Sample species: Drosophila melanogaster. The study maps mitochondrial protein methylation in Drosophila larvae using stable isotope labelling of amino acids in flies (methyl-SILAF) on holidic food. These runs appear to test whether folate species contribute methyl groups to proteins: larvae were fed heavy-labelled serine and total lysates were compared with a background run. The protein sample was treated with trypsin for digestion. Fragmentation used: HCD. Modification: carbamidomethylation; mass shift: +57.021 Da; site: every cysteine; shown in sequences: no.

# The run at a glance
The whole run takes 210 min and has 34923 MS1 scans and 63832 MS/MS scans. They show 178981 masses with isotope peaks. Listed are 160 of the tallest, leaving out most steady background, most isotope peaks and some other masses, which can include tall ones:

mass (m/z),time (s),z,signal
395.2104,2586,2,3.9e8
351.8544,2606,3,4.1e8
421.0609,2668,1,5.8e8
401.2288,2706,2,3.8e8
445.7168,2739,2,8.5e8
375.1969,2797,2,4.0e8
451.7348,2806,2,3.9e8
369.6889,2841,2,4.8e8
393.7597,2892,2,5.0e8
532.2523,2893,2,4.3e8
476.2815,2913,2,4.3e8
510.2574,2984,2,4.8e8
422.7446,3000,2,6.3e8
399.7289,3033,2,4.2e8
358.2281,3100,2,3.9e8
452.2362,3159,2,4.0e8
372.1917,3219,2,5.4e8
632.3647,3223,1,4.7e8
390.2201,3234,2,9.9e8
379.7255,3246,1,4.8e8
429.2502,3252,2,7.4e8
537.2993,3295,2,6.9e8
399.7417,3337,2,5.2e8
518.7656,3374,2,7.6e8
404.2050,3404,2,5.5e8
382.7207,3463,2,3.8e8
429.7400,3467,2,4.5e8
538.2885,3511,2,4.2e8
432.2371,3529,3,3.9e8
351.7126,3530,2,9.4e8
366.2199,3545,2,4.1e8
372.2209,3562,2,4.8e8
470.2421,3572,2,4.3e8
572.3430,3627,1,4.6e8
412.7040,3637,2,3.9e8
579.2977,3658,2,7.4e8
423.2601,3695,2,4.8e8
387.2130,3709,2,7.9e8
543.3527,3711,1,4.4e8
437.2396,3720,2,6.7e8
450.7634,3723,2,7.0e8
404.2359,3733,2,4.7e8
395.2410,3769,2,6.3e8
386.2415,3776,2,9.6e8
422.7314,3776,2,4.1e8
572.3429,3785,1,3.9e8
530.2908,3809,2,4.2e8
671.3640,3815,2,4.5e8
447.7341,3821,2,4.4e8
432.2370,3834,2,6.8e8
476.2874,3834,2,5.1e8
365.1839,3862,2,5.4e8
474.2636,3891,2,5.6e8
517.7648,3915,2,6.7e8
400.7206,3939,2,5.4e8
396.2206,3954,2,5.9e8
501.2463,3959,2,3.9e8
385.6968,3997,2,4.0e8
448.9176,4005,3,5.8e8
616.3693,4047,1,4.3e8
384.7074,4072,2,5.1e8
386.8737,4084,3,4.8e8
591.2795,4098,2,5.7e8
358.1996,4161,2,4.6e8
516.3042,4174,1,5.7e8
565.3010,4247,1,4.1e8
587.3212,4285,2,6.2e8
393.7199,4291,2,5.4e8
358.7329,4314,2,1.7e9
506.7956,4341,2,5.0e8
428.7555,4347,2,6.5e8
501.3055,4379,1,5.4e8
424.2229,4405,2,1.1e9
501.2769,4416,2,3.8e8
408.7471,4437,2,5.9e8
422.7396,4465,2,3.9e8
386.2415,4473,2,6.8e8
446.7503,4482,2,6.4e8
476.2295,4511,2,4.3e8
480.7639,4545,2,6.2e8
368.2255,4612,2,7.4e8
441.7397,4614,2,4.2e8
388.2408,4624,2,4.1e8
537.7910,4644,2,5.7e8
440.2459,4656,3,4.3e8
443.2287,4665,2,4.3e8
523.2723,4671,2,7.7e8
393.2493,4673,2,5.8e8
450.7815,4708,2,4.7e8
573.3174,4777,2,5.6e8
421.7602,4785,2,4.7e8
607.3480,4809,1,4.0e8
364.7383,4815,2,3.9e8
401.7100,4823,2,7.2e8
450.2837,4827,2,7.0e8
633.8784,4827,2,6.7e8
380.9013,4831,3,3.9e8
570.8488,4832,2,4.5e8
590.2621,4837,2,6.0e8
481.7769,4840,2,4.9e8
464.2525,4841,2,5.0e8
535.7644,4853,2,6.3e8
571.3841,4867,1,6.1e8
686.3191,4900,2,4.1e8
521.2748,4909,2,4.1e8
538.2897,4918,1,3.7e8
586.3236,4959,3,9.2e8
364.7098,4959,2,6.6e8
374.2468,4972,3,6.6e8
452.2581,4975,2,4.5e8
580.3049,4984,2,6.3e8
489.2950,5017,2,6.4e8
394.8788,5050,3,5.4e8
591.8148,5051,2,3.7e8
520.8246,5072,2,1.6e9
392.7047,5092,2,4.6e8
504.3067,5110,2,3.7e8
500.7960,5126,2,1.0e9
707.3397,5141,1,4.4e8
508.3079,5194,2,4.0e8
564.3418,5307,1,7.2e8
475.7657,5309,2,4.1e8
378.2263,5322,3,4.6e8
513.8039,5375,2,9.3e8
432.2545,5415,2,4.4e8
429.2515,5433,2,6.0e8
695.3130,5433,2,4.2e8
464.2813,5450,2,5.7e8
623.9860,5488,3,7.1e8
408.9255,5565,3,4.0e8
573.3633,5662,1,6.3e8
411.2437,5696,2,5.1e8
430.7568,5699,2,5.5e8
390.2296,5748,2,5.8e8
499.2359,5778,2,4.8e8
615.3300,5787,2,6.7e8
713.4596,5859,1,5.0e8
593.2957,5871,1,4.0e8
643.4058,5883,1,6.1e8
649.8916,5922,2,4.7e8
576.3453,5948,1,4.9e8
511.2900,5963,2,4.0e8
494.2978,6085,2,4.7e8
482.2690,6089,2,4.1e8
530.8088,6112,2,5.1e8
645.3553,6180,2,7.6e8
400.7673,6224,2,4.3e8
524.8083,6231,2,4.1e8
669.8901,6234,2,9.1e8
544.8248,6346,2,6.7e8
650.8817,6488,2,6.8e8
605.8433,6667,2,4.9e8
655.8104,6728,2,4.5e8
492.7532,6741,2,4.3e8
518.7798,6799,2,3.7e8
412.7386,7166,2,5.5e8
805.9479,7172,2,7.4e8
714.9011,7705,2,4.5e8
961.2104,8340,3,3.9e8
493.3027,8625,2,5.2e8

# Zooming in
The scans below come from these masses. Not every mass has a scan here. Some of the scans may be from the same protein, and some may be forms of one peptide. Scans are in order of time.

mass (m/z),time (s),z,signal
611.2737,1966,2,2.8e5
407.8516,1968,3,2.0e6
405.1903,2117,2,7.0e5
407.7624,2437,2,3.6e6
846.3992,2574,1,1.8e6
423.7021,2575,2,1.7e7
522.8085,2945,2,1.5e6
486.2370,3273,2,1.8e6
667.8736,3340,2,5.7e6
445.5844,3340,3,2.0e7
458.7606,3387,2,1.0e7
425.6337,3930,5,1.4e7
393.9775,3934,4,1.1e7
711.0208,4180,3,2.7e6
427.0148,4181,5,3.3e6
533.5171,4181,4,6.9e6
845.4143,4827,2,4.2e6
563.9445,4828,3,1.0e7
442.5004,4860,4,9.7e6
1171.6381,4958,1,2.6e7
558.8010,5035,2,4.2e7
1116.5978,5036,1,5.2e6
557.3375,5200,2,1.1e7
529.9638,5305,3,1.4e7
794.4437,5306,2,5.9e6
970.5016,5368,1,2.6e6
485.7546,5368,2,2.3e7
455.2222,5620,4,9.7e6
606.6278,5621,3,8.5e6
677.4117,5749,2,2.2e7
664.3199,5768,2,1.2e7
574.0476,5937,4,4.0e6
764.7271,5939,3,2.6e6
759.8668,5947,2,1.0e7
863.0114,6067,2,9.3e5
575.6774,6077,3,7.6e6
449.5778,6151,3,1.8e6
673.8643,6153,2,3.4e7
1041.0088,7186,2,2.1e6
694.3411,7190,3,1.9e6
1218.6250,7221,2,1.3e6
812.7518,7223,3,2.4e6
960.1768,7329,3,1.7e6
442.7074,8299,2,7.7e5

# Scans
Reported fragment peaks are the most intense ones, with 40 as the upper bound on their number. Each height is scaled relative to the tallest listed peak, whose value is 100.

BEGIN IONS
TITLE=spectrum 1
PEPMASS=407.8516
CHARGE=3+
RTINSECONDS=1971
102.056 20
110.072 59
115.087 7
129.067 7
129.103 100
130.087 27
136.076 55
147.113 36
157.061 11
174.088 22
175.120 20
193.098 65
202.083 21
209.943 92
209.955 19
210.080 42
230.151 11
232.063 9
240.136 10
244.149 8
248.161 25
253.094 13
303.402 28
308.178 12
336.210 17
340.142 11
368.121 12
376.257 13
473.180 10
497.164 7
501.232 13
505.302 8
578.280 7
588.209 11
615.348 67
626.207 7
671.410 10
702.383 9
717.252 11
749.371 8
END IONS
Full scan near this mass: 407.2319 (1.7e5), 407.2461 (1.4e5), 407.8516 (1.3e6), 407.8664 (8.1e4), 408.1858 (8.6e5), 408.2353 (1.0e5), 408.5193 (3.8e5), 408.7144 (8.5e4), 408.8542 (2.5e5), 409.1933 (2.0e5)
Best candidate: GYHDDEEKTK
P(correct): 0.99
Source protein: Medium-chain acyl-CoA ligase ACSF2, mitochondrial (Acsf2, Q9VMR6)
Ion assignments: imm E at 102.06, imm H at 110.07, y(1)-H2O+ at 129.10, y(1)-NH3+ at 130.09, imm Y at 136.08, y(1)+ at 147.11, a(2)+ at 193.10, y(2)-H2O+ at 230.15, y(4)-H2O++ at 244.15, y(2)+ at 248.16, b(3)-H2O+ at 340.14, int. HDD at 368.12, y(3)+ at 376.26, b(4)+ at 473.18, int. HDDE at 497.16, y(8)++ at 501.23, y(4)+ at 505.30, b(5)+ at 588.21, b(6)+ at 717.25, y(6)+ at 749.37

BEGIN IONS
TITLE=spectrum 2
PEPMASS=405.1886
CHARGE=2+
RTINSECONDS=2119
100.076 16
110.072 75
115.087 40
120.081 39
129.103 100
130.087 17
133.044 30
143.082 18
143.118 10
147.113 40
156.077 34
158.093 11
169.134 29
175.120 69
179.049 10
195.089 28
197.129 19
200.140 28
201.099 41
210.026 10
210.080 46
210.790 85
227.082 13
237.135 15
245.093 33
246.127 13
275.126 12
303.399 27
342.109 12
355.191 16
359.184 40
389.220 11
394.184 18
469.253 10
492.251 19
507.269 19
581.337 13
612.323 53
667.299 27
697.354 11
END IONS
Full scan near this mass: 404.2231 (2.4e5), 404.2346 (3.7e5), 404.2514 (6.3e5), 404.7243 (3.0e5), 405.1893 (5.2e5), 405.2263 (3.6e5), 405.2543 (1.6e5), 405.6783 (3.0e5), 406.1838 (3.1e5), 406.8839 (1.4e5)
Best candidate: AACLTHH
P(correct): 0.65
Source protein: Medium-chain acyl-CoA ligase ACSF2, mitochondrial (Acsf2, Q9VMR6), if the peptide is right
Ion assignments: imm H at 110.07, a(2)+ at 115.09, imm C(cam) at 133.04, b(2)+ at 143.08, y(1)+ at 156.08, y(2)-H2O+ at 275.13, y(3)+ at 394.18, y(4)+ at 507.27, y(5)+ at 667.30

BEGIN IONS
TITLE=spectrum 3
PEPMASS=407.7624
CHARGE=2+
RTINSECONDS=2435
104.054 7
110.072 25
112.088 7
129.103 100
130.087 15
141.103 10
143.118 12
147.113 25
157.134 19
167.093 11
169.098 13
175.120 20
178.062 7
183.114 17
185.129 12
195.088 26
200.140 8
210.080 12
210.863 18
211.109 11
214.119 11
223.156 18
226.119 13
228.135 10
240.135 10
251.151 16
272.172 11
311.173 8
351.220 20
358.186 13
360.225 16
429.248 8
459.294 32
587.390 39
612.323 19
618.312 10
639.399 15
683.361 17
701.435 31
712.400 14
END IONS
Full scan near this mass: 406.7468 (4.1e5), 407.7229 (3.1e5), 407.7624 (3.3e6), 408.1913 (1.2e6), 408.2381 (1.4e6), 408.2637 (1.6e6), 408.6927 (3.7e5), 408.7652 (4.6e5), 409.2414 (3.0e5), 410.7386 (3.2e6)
Best candidate: LNKVNVK
P(correct): 0.99
Source protein: Medium-chain acyl-CoA ligase ACSF2, mitochondrial (Acsf2, Q9VMR6)
Ion assignments: y(1)-H2O+ at 129.10, y(1)-NH3+ at 130.09, y(1)+ at 147.11, a(2)+ at 200.14, b(2)-NH3+ at 211.11, b(2)+ at 228.14, y(6)++ at 351.22, y(3)+ at 360.23, y(4)+ at 459.29, y(5)+ at 587.39, y(6)+ at 701.44

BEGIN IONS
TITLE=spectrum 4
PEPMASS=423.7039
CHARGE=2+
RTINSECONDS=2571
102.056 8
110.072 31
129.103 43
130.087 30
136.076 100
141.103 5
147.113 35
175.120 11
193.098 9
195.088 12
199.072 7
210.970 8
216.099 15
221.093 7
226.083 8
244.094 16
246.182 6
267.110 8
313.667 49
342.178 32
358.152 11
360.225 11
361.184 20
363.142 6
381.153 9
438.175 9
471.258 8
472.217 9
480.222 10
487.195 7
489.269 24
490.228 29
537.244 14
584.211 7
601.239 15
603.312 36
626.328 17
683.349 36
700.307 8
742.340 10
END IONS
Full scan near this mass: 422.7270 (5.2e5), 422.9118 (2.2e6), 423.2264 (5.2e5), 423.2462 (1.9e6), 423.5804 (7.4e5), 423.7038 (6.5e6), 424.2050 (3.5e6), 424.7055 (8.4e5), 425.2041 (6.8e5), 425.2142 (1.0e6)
Best candidate: NELEGER
P(correct): 0.98
Source protein: Medium-chain acyl-CoA ligase ACSF2, mitochondrial (Acsf2, Q9VMR6)
Ion assignments: imm E at 102.06, y(1)+ at 175.12, a(2)+ at 216.10, b(2)-H2O+ at 226.08, b(2)+ at 244.09, y(3)+ at 361.18, y(4)-H2O+ at 472.22, y(4)+ at 490.23, y(5)+ at 603.31

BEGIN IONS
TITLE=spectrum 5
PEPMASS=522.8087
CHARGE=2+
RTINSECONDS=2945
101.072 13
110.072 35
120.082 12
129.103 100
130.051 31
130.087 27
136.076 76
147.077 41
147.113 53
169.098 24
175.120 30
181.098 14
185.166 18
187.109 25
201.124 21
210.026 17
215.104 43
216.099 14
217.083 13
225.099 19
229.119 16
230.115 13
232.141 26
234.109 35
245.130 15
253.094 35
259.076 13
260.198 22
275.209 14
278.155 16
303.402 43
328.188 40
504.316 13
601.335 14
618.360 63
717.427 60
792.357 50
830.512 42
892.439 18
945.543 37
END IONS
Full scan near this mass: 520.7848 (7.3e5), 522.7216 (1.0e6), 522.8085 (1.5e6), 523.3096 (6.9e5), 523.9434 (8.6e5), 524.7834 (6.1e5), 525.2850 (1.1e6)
Best candidate: VDLVNTQKK
P(correct): 0.99
Source protein: Medium-chain acyl-CoA ligase ACSF2, mitochondrial (Acsf2, Q9VMR6)
Ion assignments: imm Q at 101.07, y(1)-H2O+ at 129.10, y(1)-NH3+ at 130.09, y(1)+ at 147.11, a(2)+ at 187.11, b(2)+ at 215.10, y(2)+ at 275.21, b(3)+ at 328.19, y(4)+ at 504.32, y(5)-NH3+ at 601.34, y(5)+ at 618.36, y(6)+ at 717.43, y(7)+ at 830.51, y(8)+ at 945.54

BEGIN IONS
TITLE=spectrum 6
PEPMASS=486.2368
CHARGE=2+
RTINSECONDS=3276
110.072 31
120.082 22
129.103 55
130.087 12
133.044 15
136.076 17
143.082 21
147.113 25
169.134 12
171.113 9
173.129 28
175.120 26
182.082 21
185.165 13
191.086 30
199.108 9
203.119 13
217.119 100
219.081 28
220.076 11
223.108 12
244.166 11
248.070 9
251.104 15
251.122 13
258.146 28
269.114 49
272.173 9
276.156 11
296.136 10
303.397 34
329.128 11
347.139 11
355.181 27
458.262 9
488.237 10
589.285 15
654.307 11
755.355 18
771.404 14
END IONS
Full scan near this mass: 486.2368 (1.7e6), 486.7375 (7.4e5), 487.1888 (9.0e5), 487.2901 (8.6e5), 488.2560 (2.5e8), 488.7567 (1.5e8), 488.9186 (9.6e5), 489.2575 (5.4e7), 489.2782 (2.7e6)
Best candidate: CSVIHGTPT
P(correct): 0.95
Source protein: Medium-chain acyl-CoA ligase ACSF2, mitochondrial (Acsf2, Q9VMR6)
Ion assignments: imm H at 110.07, a(1)+ at 133.04, y(2)-H2O+ at 199.11, y(2)+ at 217.12, a(2)+ at 220.08, b(2)+ at 248.07, int. HGT at 296.14, b(3)-H2O+ at 329.13, b(3)+ at 347.14, b(6)+ at 654.31, b(7)+ at 755.36

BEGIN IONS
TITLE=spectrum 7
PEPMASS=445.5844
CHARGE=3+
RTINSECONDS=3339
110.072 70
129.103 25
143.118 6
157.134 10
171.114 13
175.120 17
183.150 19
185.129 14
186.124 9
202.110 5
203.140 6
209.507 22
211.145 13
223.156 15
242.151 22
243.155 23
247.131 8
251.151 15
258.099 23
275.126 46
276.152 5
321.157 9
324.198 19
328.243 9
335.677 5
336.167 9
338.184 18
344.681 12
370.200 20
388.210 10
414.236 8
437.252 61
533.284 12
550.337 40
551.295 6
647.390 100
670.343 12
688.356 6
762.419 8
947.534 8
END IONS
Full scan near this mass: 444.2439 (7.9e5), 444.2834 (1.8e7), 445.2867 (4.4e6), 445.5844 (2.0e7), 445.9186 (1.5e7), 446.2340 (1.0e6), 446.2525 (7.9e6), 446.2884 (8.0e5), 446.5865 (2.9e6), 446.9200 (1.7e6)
Best candidate: HHIGKDPLVYR
P(correct): 0.99
Source protein: Medium-chain acyl-CoA ligase ACSF2, mitochondrial (Acsf2, Q9VMR6)
Ion assignments: imm H at 110.07, int. IG-CO at 143.12, int. IG at 171.11, y(1)+ at 175.12, int. PL-CO at 183.15, int. GK at 186.12, int. PL at 211.15, int. HI-CO at 223.16, a(2)+ at 247.13, int. HI at 251.15, b(2)+ at 275.13, y(2)-NH3+ at 321.16, y(5)++ at 324.20, b(6)-H2O++ at 335.68, b(6)-NH3++ at 336.17, y(2)+ at 338.18, b(6)++ at 344.68, b(3)-H2O+ at 370.20, b(3)+ at 388.21, int. IGKD at 414.24, y(3)+ at 437.25, y(4)+ at 550.34, y(5)+ at 647.39, b(6)-H2O+ at 670.34, b(6)+ at 688.36, y(6)+ at 762.42, y(8)+ at 947.53

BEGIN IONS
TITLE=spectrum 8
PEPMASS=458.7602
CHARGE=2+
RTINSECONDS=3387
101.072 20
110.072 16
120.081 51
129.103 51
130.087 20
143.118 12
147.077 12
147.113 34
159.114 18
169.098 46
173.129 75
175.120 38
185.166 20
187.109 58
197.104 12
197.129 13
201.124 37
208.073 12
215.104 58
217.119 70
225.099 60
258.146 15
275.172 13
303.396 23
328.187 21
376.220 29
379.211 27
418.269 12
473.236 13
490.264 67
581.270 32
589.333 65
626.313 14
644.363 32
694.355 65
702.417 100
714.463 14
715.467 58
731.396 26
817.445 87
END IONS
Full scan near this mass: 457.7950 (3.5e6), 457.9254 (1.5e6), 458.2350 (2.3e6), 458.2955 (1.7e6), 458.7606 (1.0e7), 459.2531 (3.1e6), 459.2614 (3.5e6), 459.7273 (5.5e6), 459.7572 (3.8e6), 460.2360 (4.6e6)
Compared with scan 5, the neutral mass is about 128.10 Da lighter. Recurring here: scan 5's b(2)+, b(3)+ and y(1)+. Moved by the same mass: scan 5's y(4)+ to 376.22 (y(3)+ here), y(5)+ to 490.26 (y(4)+ here), y(6)+ to 589.33 (y(5)+ here), y(7)+ to 702.42 (y(6)+ here), y(8)+ to 817.45 (y(7)+ here).
Best candidate: VDLVNTQK
P(correct): 0.99
Source protein: Medium-chain acyl-CoA ligase ACSF2, mitochondrial (Acsf2, Q9VMR6)
Ion assignments: imm Q at 101.07, y(1)-H2O+ at 129.10, y(1)-NH3+ at 130.09, y(1)+ at 147.11, a(2)+ at 187.11, b(2)+ at 215.10, y(2)-NH3+ at 258.15, y(2)+ at 275.17, b(3)+ at 328.19, y(3)+ at 376.22, y(4)-NH3+ at 473.24, y(4)+ at 490.26, y(5)+ at 589.33, y(6)+ at 702.42, y(7)+ at 817.45

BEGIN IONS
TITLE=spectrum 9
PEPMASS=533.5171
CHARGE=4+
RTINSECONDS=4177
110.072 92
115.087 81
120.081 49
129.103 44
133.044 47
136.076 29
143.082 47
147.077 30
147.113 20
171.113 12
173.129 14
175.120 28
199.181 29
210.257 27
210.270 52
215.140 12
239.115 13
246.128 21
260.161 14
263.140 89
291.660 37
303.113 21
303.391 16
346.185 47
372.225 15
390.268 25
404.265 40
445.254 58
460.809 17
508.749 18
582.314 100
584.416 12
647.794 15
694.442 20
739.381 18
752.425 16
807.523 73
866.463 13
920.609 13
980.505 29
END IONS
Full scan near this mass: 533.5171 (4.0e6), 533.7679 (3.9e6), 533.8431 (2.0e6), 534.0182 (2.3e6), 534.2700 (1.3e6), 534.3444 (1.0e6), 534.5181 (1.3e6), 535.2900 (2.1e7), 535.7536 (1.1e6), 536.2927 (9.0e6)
Best candidate: AACLTHHNFVNNGIHVGNR
P(correct): 0.99
Source protein: Medium-chain acyl-CoA ligase ACSF2, mitochondrial (Acsf2, Q9VMR6)
Ion assignments: imm H at 110.07, a(2)+ at 115.09, imm F at 120.08, imm C(cam) at 133.04, b(2)+ at 143.08, int. GI at 171.11, y(1)+ at 175.12, int. LT at 215.14, int. TH at 239.12, y(5)++ at 291.66, b(3)+ at 303.11, y(3)+ at 346.19, y(4)+ at 445.25, y(5)+ at 582.31, y(13)++ at 739.38, y(7)+ at 752.43, y(8)+ at 866.46, y(9)+ at 980.51

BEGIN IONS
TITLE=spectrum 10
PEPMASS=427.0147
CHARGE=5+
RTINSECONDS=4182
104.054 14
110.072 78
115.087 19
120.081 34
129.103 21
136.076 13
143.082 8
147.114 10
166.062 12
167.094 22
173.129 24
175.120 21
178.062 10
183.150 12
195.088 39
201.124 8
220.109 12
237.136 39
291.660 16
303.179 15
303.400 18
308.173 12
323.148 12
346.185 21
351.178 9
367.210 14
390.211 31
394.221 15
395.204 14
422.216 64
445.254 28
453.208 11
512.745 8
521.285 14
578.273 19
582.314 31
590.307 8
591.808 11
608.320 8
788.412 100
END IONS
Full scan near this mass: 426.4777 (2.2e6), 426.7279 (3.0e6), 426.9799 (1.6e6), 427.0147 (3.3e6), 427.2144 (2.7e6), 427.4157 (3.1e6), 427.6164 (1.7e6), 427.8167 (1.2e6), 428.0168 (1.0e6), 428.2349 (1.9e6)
Same neutral mass as scan 9, at another charge and at about the same time. The peaks in common include scan 9's b(2)+, y(1)+, y(3)+, y(4)+, y(5)+ and y(5)++.
Best candidate: AACLTHHNFVNNGIHVGNR
P(correct): 0.90
Source protein: Medium-chain acyl-CoA ligase ACSF2, mitochondrial (Acsf2, Q9VMR6)
Ion assignments: imm H at 110.07, a(2)+ at 115.09, imm F at 120.08, b(2)+ at 143.08, y(1)+ at 175.12, y(5)++ at 291.66, int. GIH at 308.17, y(3)+ at 346.19, int. NGIH at 422.22, y(4)+ at 445.25, b(8)++ at 453.21, y(5)+ at 582.31

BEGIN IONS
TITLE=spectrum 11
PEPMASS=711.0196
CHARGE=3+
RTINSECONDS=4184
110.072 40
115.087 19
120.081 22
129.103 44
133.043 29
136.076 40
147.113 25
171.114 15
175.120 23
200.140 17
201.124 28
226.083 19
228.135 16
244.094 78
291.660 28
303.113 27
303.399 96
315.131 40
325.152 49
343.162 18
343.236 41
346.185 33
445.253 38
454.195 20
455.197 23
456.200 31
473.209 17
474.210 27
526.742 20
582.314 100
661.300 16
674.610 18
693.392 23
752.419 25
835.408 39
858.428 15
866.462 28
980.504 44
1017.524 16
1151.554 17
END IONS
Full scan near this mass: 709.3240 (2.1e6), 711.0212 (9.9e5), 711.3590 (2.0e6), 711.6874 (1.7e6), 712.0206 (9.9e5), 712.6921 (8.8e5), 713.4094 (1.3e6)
The same neutral mass as scan 10, in a different charge state and at about the same time. Shared peaks include scan 10's y(1)+, y(3)+, y(4)+, y(5)+ and y(5)++.
Best candidate: AACLTHHNFVNNGIHVGNR
P(correct): 0.99
Source protein: Medium-chain acyl-CoA ligase ACSF2, mitochondrial (Acsf2, Q9VMR6)
Ion assignments: imm H at 110.07, a(2)+ at 115.09, imm F at 120.08, imm C(cam) at 133.04, y(1)+ at 175.12, y(5)++ at 291.66, b(3)+ at 303.11, y(3)+ at 346.19, y(4)+ at 445.25, b(9)++ at 526.74, y(5)+ at 582.31, y(7)+ at 752.42, y(15)++ at 858.43, y(8)+ at 866.46, y(9)+ at 980.50, b(10)+ at 1151.55

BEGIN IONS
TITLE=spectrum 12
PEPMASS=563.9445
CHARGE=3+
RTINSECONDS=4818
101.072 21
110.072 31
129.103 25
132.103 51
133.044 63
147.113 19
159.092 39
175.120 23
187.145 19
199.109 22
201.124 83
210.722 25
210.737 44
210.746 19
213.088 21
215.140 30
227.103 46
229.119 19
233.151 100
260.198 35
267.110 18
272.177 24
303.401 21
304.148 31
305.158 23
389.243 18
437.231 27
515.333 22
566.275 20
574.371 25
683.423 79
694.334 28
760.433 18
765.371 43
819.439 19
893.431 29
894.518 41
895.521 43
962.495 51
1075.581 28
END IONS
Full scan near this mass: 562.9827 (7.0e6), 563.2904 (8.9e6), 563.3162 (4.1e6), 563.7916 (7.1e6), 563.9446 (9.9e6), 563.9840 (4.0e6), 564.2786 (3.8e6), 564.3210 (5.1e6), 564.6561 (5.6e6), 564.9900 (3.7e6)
Best candidate: DICPEISDADTGKIR
P(correct): 0.90
Source protein: Medium-chain acyl-CoA ligase ACSF2, mitochondrial (Acsf2, Q9VMR6)
Ion assignments: imm C(cam) at 133.04, y(1)+ at 175.12, a(2)+ at 201.12, b(2)+ at 229.12, y(5)+ at 574.37, y(7)+ at 760.43, y(9)+ at 962.50, y(10)+ at 1075.58

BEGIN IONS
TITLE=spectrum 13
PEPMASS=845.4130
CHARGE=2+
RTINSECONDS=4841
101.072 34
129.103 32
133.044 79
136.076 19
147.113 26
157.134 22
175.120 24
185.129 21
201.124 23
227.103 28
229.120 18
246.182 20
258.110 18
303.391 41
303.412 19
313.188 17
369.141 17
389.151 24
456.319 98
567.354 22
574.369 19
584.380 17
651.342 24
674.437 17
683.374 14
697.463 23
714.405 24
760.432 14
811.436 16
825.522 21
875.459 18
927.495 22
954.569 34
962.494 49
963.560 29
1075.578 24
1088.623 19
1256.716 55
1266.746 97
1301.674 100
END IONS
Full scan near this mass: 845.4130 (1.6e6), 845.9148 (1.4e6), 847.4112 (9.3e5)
The same neutral mass as scan 12, in a different charge state and at about the same time. Shared peaks include scan 12's b(2)+, y(1)+, y(5)+, y(7)+, y(9)+ and y(10)+.
Best candidate: DICPEISDADTGKIR
P(correct): 0.99
Source protein: Medium-chain acyl-CoA ligase ACSF2, mitochondrial (Acsf2, Q9VMR6)
Ion assignments: imm C(cam) at 133.04, y(1)+ at 175.12, a(2)+ at 201.12, b(2)+ at 229.12, b(3)+ at 389.15, y(5)+ at 574.37, y(12)++ at 651.34, y(7)+ at 760.43, y(8)+ at 875.46, y(9)+ at 962.49, y(10)+ at 1075.58, y(12)+ at 1301.67

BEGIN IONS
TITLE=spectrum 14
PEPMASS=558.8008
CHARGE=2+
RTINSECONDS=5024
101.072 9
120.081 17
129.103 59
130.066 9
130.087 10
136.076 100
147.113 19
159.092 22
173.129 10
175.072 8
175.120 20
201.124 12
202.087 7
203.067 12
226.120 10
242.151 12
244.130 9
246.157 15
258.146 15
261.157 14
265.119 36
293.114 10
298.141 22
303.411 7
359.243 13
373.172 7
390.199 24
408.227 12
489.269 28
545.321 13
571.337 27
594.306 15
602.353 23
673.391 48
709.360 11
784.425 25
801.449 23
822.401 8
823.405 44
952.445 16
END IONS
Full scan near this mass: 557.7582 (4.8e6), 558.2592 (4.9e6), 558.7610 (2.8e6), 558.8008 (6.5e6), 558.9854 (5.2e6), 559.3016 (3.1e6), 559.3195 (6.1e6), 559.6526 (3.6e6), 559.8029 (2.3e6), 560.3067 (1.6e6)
Best candidate: DSLQAIVNEK
P(correct): 0.99
Source protein: Medium-chain acyl-CoA ligase ACSF2, mitochondrial (Acsf2, Q9VMR6)
Ion assignments: imm Q at 101.07, y(1)-H2O+ at 129.10, y(1)-NH3+ at 130.09, y(1)+ at 147.11, a(2)+ at 175.07, b(2)+ at 203.07, y(2)-H2O+ at 258.15, b(3)-H2O+ at 298.14, y(3)-NH3+ at 373.17, y(3)+ at 390.20, y(4)+ at 489.27, y(5)+ at 602.35, y(6)+ at 673.39, y(7)-NH3+ at 784.43, y(7)+ at 801.45

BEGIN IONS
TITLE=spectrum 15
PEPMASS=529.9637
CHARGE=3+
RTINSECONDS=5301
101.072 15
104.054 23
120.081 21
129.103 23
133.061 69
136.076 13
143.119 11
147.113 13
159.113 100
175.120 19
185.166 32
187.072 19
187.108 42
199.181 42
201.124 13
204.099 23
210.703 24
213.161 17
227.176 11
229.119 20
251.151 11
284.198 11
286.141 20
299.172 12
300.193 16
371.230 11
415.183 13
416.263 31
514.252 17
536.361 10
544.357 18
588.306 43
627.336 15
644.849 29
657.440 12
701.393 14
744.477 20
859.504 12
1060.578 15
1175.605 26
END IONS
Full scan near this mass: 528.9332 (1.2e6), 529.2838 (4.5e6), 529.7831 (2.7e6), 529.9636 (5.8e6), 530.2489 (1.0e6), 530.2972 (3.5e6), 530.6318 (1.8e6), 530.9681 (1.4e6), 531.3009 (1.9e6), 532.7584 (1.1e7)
Best candidate: SVIIDSNDSLKGALR
P(correct): 0.99
Source protein: Medium-chain acyl-CoA ligase ACSF2, mitochondrial (Acsf2, Q9VMR6)
Ion assignments: a(2)+ at 159.11, y(1)+ at 175.12, int. VI-CO at 185.17, b(2)+ at 187.11, int. II-CO at 199.18, int. SL at 201.12, int. VI at 213.16, int. II at 227.18, int. ID at 229.12, b(3)+ at 300.19, y(4)+ at 416.26, y(5)+ at 544.36, y(11)++ at 588.31, y(12)++ at 644.85, y(6)+ at 657.44, y(13)++ at 701.39, y(7)+ at 744.48, y(8)+ at 859.50, y(10)+ at 1060.58, y(11)+ at 1175.61

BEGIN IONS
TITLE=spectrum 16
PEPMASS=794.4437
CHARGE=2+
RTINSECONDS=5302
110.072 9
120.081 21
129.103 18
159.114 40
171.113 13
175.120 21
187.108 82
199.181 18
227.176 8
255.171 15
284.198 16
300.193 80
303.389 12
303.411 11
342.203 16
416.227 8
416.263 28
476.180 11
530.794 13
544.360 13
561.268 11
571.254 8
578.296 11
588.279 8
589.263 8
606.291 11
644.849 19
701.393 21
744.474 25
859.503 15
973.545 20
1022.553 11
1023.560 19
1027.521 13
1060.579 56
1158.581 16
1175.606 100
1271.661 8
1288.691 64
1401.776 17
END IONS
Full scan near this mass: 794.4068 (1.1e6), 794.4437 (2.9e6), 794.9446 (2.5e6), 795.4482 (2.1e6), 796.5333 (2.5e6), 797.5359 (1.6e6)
Same neutral mass as scan 15, at another charge and at about the same time. Recurring here: that scan's y(4)+, y(5)+, y(7)+, y(8)+, y(10)+, y(11)+, y(12)++ and y(13)++.
Best candidate: SVIIDSNDSLKGALR
P(correct): 0.99
Source protein: Medium-chain acyl-CoA ligase ACSF2, mitochondrial (Acsf2, Q9VMR6)
Ion assignments: a(2)+ at 159.11, y(1)+ at 175.12, b(2)+ at 187.11, int. II-CO at 199.18, int. II at 227.18, b(3)+ at 300.19, int. IID at 342.20, y(4)+ at 416.26, y(10)++ at 530.79, y(5)+ at 544.36, b(11)-NH3++ at 578.30, y(12)++ at 644.85, y(13)++ at 701.39, y(7)+ at 744.47, y(8)+ at 859.50, y(9)+ at 973.55, y(10)+ at 1060.58, y(11)-NH3+ at 1158.58, y(11)+ at 1175.61, y(12)-NH3+ at 1271.66, y(12)+ at 1288.69, y(13)+ at 1401.78

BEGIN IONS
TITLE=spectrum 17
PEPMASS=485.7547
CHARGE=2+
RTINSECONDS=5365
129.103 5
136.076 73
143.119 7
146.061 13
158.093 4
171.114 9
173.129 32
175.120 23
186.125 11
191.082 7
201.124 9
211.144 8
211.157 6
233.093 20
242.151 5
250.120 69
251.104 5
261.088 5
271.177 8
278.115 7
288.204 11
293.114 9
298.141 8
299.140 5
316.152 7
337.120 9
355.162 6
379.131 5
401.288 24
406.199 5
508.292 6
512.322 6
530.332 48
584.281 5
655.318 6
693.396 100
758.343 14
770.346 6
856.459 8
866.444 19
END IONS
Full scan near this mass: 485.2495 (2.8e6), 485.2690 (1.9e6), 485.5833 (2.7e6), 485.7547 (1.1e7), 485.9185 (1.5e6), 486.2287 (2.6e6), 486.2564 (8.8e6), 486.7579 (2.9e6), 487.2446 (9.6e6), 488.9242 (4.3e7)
Best candidate: NYYEILR
P(correct): 0.99
Source protein: Medium-chain acyl-CoA ligase ACSF2, mitochondrial (Acsf2, Q9VMR6)
Ion assignments: imm Y at 136.08, y(1)-NH3+ at 158.09, y(1)+ at 175.12, a(2)+ at 250.12, b(2)-NH3+ at 261.09, y(2)-NH3+ at 271.18, b(2)+ at 278.12, y(2)+ at 288.20, int. YE at 293.11, y(3)+ at 401.29, int. YEI at 406.20, y(4)-H2O+ at 512.32, y(4)+ at 530.33, y(5)+ at 693.40, y(6)+ at 856.46

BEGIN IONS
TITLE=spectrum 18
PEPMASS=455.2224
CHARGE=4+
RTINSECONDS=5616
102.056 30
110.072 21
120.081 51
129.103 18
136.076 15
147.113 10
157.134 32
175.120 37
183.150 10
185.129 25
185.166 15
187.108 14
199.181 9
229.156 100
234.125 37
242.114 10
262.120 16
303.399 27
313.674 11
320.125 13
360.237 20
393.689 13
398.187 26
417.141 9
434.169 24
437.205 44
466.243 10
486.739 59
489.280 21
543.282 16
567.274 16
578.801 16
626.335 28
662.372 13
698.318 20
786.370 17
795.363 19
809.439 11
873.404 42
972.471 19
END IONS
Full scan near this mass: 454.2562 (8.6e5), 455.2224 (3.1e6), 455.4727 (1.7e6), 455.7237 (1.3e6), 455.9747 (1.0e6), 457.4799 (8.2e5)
Best candidate: NFGDVEAIVSCHEGKR
P(correct): 0.99
Source protein: Medium-chain acyl-CoA ligase ACSF2, mitochondrial (Acsf2, Q9VMR6)
Ion assignments: imm E at 102.06, imm H at 110.07, imm F at 120.08, int. AI-CO at 157.13, y(1)+ at 175.12, int. AI at 185.13, int. VS at 187.11, a(2)+ at 234.13, b(2)+ at 262.12, y(5)++ at 313.67, int. FGD at 320.13, y(3)+ at 360.24, y(6)++ at 393.69, b(4)-NH3+ at 417.14, b(4)+ at 434.17, y(7)++ at 437.21, y(8)++ at 486.74, y(4)+ at 489.28, y(9)++ at 543.28, y(10)++ at 578.80, y(5)+ at 626.34, y(6)+ at 786.37, y(7)+ at 873.40, y(8)+ at 972.47

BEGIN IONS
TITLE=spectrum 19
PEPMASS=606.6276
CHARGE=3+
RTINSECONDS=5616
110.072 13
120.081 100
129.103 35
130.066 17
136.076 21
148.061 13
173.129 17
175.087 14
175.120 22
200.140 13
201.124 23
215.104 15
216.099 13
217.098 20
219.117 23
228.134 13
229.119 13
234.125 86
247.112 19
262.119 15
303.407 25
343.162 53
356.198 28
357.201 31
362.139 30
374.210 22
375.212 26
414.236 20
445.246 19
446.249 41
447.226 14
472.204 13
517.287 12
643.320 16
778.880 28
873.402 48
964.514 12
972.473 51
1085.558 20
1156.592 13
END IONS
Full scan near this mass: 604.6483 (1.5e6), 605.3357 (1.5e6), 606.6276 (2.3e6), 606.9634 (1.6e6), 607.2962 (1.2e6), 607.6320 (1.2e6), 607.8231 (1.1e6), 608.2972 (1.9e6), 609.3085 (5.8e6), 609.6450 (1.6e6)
The same neutral mass as scan 18, at another charge and at about the same time. The peaks in common include scan 18's b(2)+, y(1)+, y(7)+ and y(8)+.
Best candidate: NFGDVEAIVSCHEGKR
P(correct): 0.90
Source protein: Medium-chain acyl-CoA ligase ACSF2, mitochondrial (Acsf2, Q9VMR6)
Ion assignments: imm H at 110.07, imm F at 120.08, y(1)+ at 175.12, int. VE-CO at 201.12, int. DV at 215.10, int. VE at 229.12, a(2)+ at 234.13, b(2)+ at 262.12, y(11)++ at 643.32, y(14)++ at 778.88, y(7)+ at 873.40, y(8)+ at 972.47, y(9)+ at 1085.56, y(10)+ at 1156.59

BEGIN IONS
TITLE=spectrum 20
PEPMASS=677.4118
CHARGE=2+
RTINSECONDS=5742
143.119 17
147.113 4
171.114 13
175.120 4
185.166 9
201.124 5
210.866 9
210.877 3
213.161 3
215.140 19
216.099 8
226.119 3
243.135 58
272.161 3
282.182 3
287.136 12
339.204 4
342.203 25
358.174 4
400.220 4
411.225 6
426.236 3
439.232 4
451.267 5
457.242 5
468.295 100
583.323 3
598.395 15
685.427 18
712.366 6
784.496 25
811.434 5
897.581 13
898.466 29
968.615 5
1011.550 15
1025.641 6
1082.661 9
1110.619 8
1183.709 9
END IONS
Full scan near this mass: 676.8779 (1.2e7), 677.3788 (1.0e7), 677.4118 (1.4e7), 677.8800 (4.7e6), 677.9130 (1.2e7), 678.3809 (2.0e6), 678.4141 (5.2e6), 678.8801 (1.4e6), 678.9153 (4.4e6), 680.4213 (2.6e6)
Best candidate: AVTGGAIVSPQLIK
P(correct): 0.99
Source protein: Medium-chain acyl-CoA ligase ACSF2, mitochondrial (Acsf2, Q9VMR6)
Ion assignments: a(2)+ at 143.12, y(1)+ at 147.11, b(2)+ at 171.11, int. TGG at 216.10, b(3)+ at 272.16, int. TGGA at 287.14, int. PQL at 339.20, int. SPQL at 426.24, b(6)-H2O+ at 439.23, b(6)+ at 457.24, y(5)+ at 598.40, y(6)+ at 685.43, y(7)+ at 784.50, y(8)+ at 897.58, y(9)+ at 968.62, y(10)+ at 1025.64, y(11)+ at 1082.66, y(12)+ at 1183.71
Another precursor seems to contribute: IEVISVEDPPVR [z=2] - y(1)+ at 175.12, b(2)+ at 243.14, b(3)+ at 342.20, y(4)+ at 468.30, y(5)+ at 583.32, y(6)+ at 712.37, y(7)+ at 811.43, y(8)+ at 898.47, y(9)+ at 1011.55, y(10)+ at 1110.62

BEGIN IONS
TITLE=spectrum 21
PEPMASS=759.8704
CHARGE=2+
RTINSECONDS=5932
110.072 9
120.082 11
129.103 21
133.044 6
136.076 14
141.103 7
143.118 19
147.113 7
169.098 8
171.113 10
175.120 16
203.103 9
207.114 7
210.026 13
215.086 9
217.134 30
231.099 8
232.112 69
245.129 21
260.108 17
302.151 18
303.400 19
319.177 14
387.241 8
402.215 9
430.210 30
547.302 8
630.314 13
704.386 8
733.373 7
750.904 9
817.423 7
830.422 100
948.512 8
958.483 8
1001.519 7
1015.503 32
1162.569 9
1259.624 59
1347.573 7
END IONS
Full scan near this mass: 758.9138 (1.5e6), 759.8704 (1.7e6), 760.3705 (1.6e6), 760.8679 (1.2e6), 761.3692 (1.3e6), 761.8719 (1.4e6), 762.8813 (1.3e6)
Best candidate: CVPFGQPGELCVR
P(correct): 0.99
Source protein: Medium-chain acyl-CoA ligase ACSF2, mitochondrial (Acsf2, Q9VMR6)
Ion assignments: imm F at 120.08, a(1)+ at 133.04, y(1)+ at 175.12, int. PF-CO at 217.13, a(2)+ at 232.11, int. PF at 245.13, b(2)+ at 260.11, int. PFG at 302.15, int. PFGQ at 430.21, y(4)+ at 547.30, y(11)++ at 630.31, y(6)+ at 733.37, y(7)+ at 830.42, y(8)+ at 958.48, y(9)+ at 1015.50, y(10)+ at 1162.57, y(11)+ at 1259.62

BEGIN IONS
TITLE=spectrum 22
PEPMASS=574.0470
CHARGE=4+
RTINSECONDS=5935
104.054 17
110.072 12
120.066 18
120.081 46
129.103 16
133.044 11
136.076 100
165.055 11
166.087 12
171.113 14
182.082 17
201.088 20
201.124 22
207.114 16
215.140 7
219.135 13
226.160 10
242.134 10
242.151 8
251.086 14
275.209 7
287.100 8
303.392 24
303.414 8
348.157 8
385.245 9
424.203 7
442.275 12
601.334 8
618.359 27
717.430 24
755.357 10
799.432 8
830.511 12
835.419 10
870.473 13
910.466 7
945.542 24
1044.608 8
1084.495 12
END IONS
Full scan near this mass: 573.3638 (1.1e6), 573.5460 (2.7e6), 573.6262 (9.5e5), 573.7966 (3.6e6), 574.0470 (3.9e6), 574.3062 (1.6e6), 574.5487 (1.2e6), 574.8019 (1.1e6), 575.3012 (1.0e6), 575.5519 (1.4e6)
Best candidate: CSVIHGTPTMYVDLVNTQKK as its M+2 isotope
P(correct): 0.90
Source protein: Medium-chain acyl-CoA ligase ACSF2, mitochondrial (Acsf2, Q9VMR6)
Ion assignments: imm M at 104.05, imm H at 110.07, y(1)-H2O+ at 129.10, a(1)+ at 133.04, imm Y at 136.08, y(2)+ at 275.21, y(5)-NH3+ at 601.33, y(5)+ at 618.36, y(6)+ at 717.43, b(7)+ at 755.36, y(7)+ at 830.51, y(8)+ at 945.54, y(9)+ at 1044.61, b(10)+ at 1084.50

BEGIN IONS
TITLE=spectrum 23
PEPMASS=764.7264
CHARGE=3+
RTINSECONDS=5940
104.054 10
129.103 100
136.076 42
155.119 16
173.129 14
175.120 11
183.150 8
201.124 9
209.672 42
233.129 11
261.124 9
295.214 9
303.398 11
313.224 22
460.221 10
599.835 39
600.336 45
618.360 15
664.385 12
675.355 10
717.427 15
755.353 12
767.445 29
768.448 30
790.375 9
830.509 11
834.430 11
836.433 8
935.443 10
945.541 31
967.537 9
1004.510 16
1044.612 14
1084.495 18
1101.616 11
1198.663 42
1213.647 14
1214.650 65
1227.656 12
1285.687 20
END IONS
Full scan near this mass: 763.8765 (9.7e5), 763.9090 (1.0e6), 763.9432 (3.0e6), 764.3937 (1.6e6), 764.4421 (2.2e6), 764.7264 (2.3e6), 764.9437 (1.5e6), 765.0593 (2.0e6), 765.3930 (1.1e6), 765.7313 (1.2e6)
Best candidate: CSVIHGTPTMYVDLVNTQKK as its M+1 isotope
P(correct): 0.90
Source protein: Medium-chain acyl-CoA ligase ACSF2, mitochondrial (Acsf2, Q9VMR6)
Ion assignments: imm M at 104.05, y(1)-H2O+ at 129.10, imm Y at 136.08, b(4)+ at 460.22, y(5)+ at 618.36, y(6)+ at 717.43, b(7)+ at 755.35, y(7)+ at 830.51, b(9)-H2O+ at 935.44, y(8)+ at 945.54, y(9)+ at 1044.61, b(10)+ at 1084.50

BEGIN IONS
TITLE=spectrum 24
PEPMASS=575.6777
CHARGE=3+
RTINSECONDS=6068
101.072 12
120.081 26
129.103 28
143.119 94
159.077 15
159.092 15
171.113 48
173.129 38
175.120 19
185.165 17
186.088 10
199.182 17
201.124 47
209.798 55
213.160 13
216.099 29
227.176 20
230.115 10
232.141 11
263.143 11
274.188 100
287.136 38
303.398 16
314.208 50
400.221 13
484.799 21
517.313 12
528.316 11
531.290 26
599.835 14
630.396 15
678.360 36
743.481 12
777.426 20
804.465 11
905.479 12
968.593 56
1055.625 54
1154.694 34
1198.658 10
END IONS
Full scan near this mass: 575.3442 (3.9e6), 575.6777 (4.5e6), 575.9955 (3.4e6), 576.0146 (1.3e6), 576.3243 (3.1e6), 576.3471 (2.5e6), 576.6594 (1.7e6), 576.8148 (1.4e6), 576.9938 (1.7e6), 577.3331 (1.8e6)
Best candidate: AVTGGAIVSPQLIKDVR as its M+1 isotope
P(correct): 0.99
Source protein: Medium-chain acyl-CoA ligase ACSF2, mitochondrial (Acsf2, Q9VMR6)
Ion assignments: imm Q at 101.07, a(2)+ at 143.12, int. TG at 159.08, b(2)+ at 171.11, int. VT-CO at 173.13, y(1)+ at 175.12, int. IV-CO at 185.17, int. GGA at 186.09, int. LI-CO at 199.18, int. VT at 201.12, int. IV at 213.16, int. TGG at 216.10, int. LI at 227.18, y(2)+ at 274.19, int. TGGA at 287.14, y(8)++ at 484.80, y(4)+ at 517.31, y(9)++ at 528.32, y(5)+ at 630.40, y(6)+ at 743.48, y(8)+ at 968.59, y(9)+ at 1055.63, y(10)+ at 1154.69

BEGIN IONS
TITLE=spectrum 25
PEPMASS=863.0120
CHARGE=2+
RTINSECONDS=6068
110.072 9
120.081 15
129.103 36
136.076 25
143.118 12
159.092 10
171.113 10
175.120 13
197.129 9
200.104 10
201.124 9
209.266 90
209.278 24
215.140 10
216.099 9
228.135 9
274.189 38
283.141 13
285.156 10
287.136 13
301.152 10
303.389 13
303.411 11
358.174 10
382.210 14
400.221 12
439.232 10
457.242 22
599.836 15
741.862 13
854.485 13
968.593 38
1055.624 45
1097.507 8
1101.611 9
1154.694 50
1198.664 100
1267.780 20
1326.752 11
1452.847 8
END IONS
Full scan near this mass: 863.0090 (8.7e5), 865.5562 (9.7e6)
Best candidate: AVTGGAIVSPQLIKDVR as its M+1 isotope
P(correct): 0.98
Source protein: Medium-chain acyl-CoA ligase ACSF2, mitochondrial (Acsf2, Q9VMR6)
Ion assignments: a(2)+ at 143.12, b(2)+ at 171.11, y(1)+ at 175.12, int. TGG at 216.10, y(2)+ at 274.19, int. TGGA at 287.14, b(6)-H2O+ at 439.23, b(6)+ at 457.24, y(8)+ at 968.59, y(9)+ at 1055.62, y(10)+ at 1154.69, y(11)+ at 1267.78, y(14)+ at 1452.85

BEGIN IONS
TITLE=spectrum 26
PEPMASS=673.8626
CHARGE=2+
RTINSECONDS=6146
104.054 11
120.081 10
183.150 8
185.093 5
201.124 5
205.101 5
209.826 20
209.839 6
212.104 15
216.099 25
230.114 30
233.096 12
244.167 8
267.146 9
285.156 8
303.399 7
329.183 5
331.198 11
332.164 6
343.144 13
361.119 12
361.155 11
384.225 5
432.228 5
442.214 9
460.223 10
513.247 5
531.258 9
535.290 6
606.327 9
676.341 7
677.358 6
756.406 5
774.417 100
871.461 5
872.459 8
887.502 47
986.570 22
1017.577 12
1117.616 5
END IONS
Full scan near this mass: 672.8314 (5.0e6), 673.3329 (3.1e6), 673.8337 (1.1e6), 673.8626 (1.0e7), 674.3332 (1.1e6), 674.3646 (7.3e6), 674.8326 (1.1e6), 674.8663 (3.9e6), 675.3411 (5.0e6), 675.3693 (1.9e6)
Best candidate: GATMVLPAAGFSPK
P(correct): 0.99
Source protein: Medium-chain acyl-CoA ligase ACSF2, mitochondrial (Acsf2, Q9VMR6)
Ion assignments: imm M at 104.05, imm F at 120.08, int. SP at 185.09, int. TM-CO at 205.10, b(3)-H2O+ at 212.10, b(3)+ at 230.11, int. TM at 233.10, y(2)+ at 244.17, y(3)+ at 331.20, int. TMV at 332.16, b(4)-H2O+ at 343.14, b(4)+ at 361.16, a(5)+ at 432.23, b(5)-H2O+ at 442.21, b(5)+ at 460.22, int. PAAGFS at 531.26, y(5)+ at 535.29, y(6)+ at 606.33, y(7)+ at 677.36, y(8)-H2O+ at 756.41, y(8)+ at 774.42, y(9)+ at 887.50, y(10)+ at 986.57, y(11)+ at 1117.62

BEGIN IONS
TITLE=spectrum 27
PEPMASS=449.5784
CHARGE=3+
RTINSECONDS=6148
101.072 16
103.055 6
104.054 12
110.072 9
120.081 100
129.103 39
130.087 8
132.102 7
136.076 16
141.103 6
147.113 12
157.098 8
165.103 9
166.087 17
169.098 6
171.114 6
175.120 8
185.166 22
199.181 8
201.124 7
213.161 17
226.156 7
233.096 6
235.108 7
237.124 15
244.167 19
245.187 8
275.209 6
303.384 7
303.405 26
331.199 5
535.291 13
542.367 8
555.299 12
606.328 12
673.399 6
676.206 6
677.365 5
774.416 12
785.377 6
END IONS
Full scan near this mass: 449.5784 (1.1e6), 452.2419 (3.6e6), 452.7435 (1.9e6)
Same neutral mass as scan 26, in a different charge state and at about the same time. The peaks in common include that scan's y(2)+, y(3)+, y(5)+, y(6)+, y(7)+ and y(8)+.
Best candidate: GATMVLPAAGFSPK
P(correct): 0.99
Source protein: Medium-chain acyl-CoA ligase ACSF2, mitochondrial (Acsf2, Q9VMR6)
Ion assignments: a(2)+ at 101.07, imm M at 104.05, imm F at 120.08, y(1)-H2O+ at 129.10, y(1)-NH3+ at 130.09, int. PA-CO at 141.10, y(1)+ at 147.11, y(3)-H2O++ at 157.10, int. PA at 169.10, int. VL-CO at 185.17, int. VL at 213.16, y(2)-H2O+ at 226.16, int. TM at 233.10, int. FS at 235.11, y(2)+ at 244.17, y(3)+ at 331.20, y(5)+ at 535.29, b(6)-H2O+ at 555.30, y(6)+ at 606.33, y(7)+ at 677.37, y(8)+ at 774.42

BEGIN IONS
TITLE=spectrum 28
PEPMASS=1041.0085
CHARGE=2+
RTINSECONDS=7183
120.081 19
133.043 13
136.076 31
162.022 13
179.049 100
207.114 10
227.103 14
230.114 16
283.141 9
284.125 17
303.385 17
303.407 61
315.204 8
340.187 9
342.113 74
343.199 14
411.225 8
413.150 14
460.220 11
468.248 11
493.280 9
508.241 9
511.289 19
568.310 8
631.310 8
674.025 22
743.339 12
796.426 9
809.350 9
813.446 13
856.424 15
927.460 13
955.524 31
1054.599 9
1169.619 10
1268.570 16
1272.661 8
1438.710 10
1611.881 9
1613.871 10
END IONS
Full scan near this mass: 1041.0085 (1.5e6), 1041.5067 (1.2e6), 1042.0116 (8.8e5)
Best candidate: AGLTSVGLNPAYQGPEIAYC
P(correct): 0.90
Source protein: Medium-chain acyl-CoA ligase ACSF2, mitochondrial (Acsf2, Q9VMR6)
Ion assignments: imm C(cam) at 133.04, imm Y at 136.08, y(1)+ at 179.05, int. PE at 227.10, int. NPA at 283.14, int. GPE at 284.13, a(4)+ at 315.20, int. PEI at 340.19, y(2)+ at 342.11, b(4)+ at 343.20, int. PEIA at 411.23, y(3)+ at 413.15, int. PAYQ at 460.22, b(6)-H2O+ at 511.29, b(7)-H2O+ at 568.31, b(9)-NH3+ at 796.43, y(7)+ at 809.35, b(9)+ at 813.45, y(11)+ at 1268.57, b(13)+ at 1272.66

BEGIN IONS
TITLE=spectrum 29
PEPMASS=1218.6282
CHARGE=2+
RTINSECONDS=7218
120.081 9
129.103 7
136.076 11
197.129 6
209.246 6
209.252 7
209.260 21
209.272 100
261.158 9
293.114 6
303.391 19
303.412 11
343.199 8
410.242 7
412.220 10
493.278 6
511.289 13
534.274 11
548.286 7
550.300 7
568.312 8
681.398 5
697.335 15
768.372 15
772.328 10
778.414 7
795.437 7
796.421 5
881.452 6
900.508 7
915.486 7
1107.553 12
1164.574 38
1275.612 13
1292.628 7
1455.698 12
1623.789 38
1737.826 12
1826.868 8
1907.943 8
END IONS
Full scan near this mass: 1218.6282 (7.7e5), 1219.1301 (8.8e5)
Relative to scan 28, the neutral mass is about 355.24 Da heavier. The peaks in common include scan 28's b(4)+. Moved by the same mass: scan 28's y(3)+ to 768.37 (y(6)+ here), y(7)+ to 1164.57 (y(10)+ here), y(11)+ to 1623.79 (y(14)+ here).
Best candidate: AGLTSVGLNPAYQGPEIAYCLNK
P(correct): 0.90
Source protein: Medium-chain acyl-CoA ligase ACSF2, mitochondrial (Acsf2, Q9VMR6)
Ion assignments: y(1)-H2O+ at 129.10, imm Y at 136.08, y(2)+ at 261.16, b(4)+ at 343.20, b(5)-H2O+ at 412.22, b(6)-H2O+ at 511.29, y(4)+ at 534.27, b(7)-H2O+ at 568.31, b(8)-H2O+ at 681.40, y(5)+ at 697.34, y(6)+ at 768.37, b(9)-H2O+ at 795.44, b(9)-NH3+ at 796.42, y(7)+ at 881.45, y(9)+ at 1107.55, y(10)+ at 1164.57, y(11)-NH3+ at 1275.61, y(11)+ at 1292.63, y(12)+ at 1455.70, y(14)+ at 1623.79, y(15)+ at 1737.83, y(17)+ at 1907.94

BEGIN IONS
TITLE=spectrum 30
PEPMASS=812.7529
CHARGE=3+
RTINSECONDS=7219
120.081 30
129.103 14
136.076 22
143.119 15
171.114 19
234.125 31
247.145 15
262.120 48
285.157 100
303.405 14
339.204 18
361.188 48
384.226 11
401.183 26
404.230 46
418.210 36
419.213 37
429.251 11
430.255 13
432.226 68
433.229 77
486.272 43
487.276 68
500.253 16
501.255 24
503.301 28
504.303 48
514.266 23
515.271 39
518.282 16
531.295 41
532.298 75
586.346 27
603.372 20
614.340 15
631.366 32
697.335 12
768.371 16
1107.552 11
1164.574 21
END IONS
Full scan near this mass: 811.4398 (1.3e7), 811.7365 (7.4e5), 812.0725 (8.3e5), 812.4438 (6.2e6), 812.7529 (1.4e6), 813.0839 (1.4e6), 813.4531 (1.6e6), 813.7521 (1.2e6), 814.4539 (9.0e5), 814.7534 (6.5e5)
Same neutral mass as scan 29, at another charge and at about the same time. Shared peaks include scan 29's y(5)+, y(6)+, y(9)+ and y(10)+.
Best candidate: AGLTSVGLNPAYQGPEIAYCLNK
P(correct): 0.60
Source protein: Medium-chain acyl-CoA ligase ACSF2, mitochondrial (Acsf2, Q9VMR6), if the peptide is right
Ion assignments: y(1)-H2O+ at 129.10, imm Y at 136.08, y(5)+ at 697.34, y(6)+ at 768.37, y(9)+ at 1107.55, y(10)+ at 1164.57

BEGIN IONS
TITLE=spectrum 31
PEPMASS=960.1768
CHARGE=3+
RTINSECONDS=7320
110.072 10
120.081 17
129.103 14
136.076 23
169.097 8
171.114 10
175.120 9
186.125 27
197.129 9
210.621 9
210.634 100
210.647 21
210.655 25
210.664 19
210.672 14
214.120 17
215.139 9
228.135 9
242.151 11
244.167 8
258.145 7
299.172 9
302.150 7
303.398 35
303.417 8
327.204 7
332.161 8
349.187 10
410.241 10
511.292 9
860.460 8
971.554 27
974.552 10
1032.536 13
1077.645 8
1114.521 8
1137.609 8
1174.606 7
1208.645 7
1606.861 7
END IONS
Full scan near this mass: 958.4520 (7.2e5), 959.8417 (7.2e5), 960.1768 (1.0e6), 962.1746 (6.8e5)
Best candidate: AGLTSVGLNPAYQGPEIAYCLNKVNVK as its M+2 isotope
P(correct): 0.60
Source protein: Medium-chain acyl-CoA ligase ACSF2, mitochondrial (Acsf2, Q9VMR6), if the peptide is right
Ion assignments: y(1)-H2O+ at 129.10, imm Y at 136.08, b(3)+ at 242.15, b(6)-H2O+ at 511.29, y(8)+ at 974.55, y(18)++ at 1032.54, y(9)+ at 1137.61, y(21)++ at 1174.61, y(10)+ at 1208.65

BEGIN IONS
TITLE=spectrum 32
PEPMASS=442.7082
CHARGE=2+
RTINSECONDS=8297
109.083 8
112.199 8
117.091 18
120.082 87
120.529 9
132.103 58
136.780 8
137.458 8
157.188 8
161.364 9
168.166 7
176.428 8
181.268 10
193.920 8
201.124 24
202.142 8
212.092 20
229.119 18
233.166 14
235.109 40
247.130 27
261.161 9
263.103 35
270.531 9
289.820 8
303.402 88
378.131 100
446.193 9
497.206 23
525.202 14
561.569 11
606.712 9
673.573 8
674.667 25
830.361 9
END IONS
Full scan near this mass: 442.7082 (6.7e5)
Best candidate: FDDFLDL
P(correct): 0.98
Source protein: Medium-chain acyl-CoA ligase ACSF2, mitochondrial (Acsf2, Q9VMR6)
Ion assignments: imm F at 120.08, y(1)+ at 132.10, y(2)-H2O+ at 229.12, int. FL-CO at 233.17, a(2)+ at 235.11, y(2)+ at 247.13, int. FL at 261.16, b(2)+ at 263.10, b(3)+ at 378.13, a(4)+ at 497.21, b(4)+ at 525.20

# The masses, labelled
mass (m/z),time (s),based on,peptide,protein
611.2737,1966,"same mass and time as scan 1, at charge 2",GYHDDEEKTK,Acsf2
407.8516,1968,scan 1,GYHDDEEKTK,Acsf2
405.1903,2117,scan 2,AACLTHH (uncertain),"Acsf2, if the peptide is right"
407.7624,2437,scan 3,LNKVNVK,Acsf2
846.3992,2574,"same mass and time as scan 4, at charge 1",NELEGER,Acsf2
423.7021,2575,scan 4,NELEGER,Acsf2
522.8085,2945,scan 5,VDLVNTQKK,Acsf2
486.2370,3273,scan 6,CSVIHGTPT,Acsf2
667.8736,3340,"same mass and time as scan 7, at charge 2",HHIGKDPLVYR,Acsf2
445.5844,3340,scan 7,HHIGKDPLVYR,Acsf2
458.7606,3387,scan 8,VDLVNTQK,Acsf2
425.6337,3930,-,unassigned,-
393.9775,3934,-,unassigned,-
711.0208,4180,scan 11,AACLTHHNFVNNGIHVGNR,Acsf2
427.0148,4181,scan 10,AACLTHHNFVNNGIHVGNR,Acsf2
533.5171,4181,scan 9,AACLTHHNFVNNGIHVGNR,Acsf2
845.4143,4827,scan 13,DICPEISDADTGKIR,Acsf2
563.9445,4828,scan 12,DICPEISDADTGKIR,Acsf2
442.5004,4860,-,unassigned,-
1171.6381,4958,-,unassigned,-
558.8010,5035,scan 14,DSLQAIVNEK,Acsf2
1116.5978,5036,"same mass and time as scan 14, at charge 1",DSLQAIVNEK,Acsf2
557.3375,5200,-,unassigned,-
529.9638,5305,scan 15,SVIIDSNDSLKGALR,Acsf2
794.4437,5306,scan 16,SVIIDSNDSLKGALR,Acsf2
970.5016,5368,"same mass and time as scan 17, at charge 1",NYYEILR,Acsf2
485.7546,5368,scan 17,NYYEILR,Acsf2
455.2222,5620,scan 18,NFGDVEAIVSCHEGKR,Acsf2
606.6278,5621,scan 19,NFGDVEAIVSCHEGKR,Acsf2
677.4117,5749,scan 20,AVTGGAIVSPQLIK,Acsf2
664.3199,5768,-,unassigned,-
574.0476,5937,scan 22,CSVIHGTPTMYVDLVNTQKK as its M+2 isotope,Acsf2
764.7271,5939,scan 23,CSVIHGTPTMYVDLVNTQKK as its M+1 isotope,Acsf2
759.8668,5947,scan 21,CVPFGQPGELCVR,Acsf2
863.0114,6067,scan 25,AVTGGAIVSPQLIKDVR as its M+1 isotope,Acsf2
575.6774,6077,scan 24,AVTGGAIVSPQLIKDVR as its M+1 isotope,Acsf2
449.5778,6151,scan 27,GATMVLPAAGFSPK,Acsf2
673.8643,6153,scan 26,GATMVLPAAGFSPK,Acsf2
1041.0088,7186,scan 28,AGLTSVGLNPAYQGPEIAYC,Acsf2
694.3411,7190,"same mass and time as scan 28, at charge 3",AGLTSVGLNPAYQGPEIAYC,Acsf2
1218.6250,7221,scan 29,AGLTSVGLNPAYQGPEIAYCLNK,Acsf2
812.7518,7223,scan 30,AGLTSVGLNPAYQGPEIAYCLNK (uncertain),"Acsf2, if the peptide is right"
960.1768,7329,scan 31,AGLTSVGLNPAYQGPEIAYCLNKVNVK as its M+2 isotope (uncertain),"Acsf2, if the peptide is right"
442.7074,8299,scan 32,FDDFLDL,Acsf2

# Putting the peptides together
- Scans 1, 3, 4, 5, 6, 7, 8, 9, 10, 11, 12, 13, 14, 15, 16, 17, 18, 19, 20, 21, 22, 23, 24, 25, 26, 27, 28, 29 and 32: 21 peptides of Medium-chain acyl-CoA ligase ACSF2, mitochondrial (Acsf2, Q9VMR6). These scans cover residues 37-47, 59-74, 122-148, 160-181, 190-211, 247-272, 296-339, 350-366, 421-433 and 440-449 of its 593 residues. Scans 2, 30 and 31 may belong here too.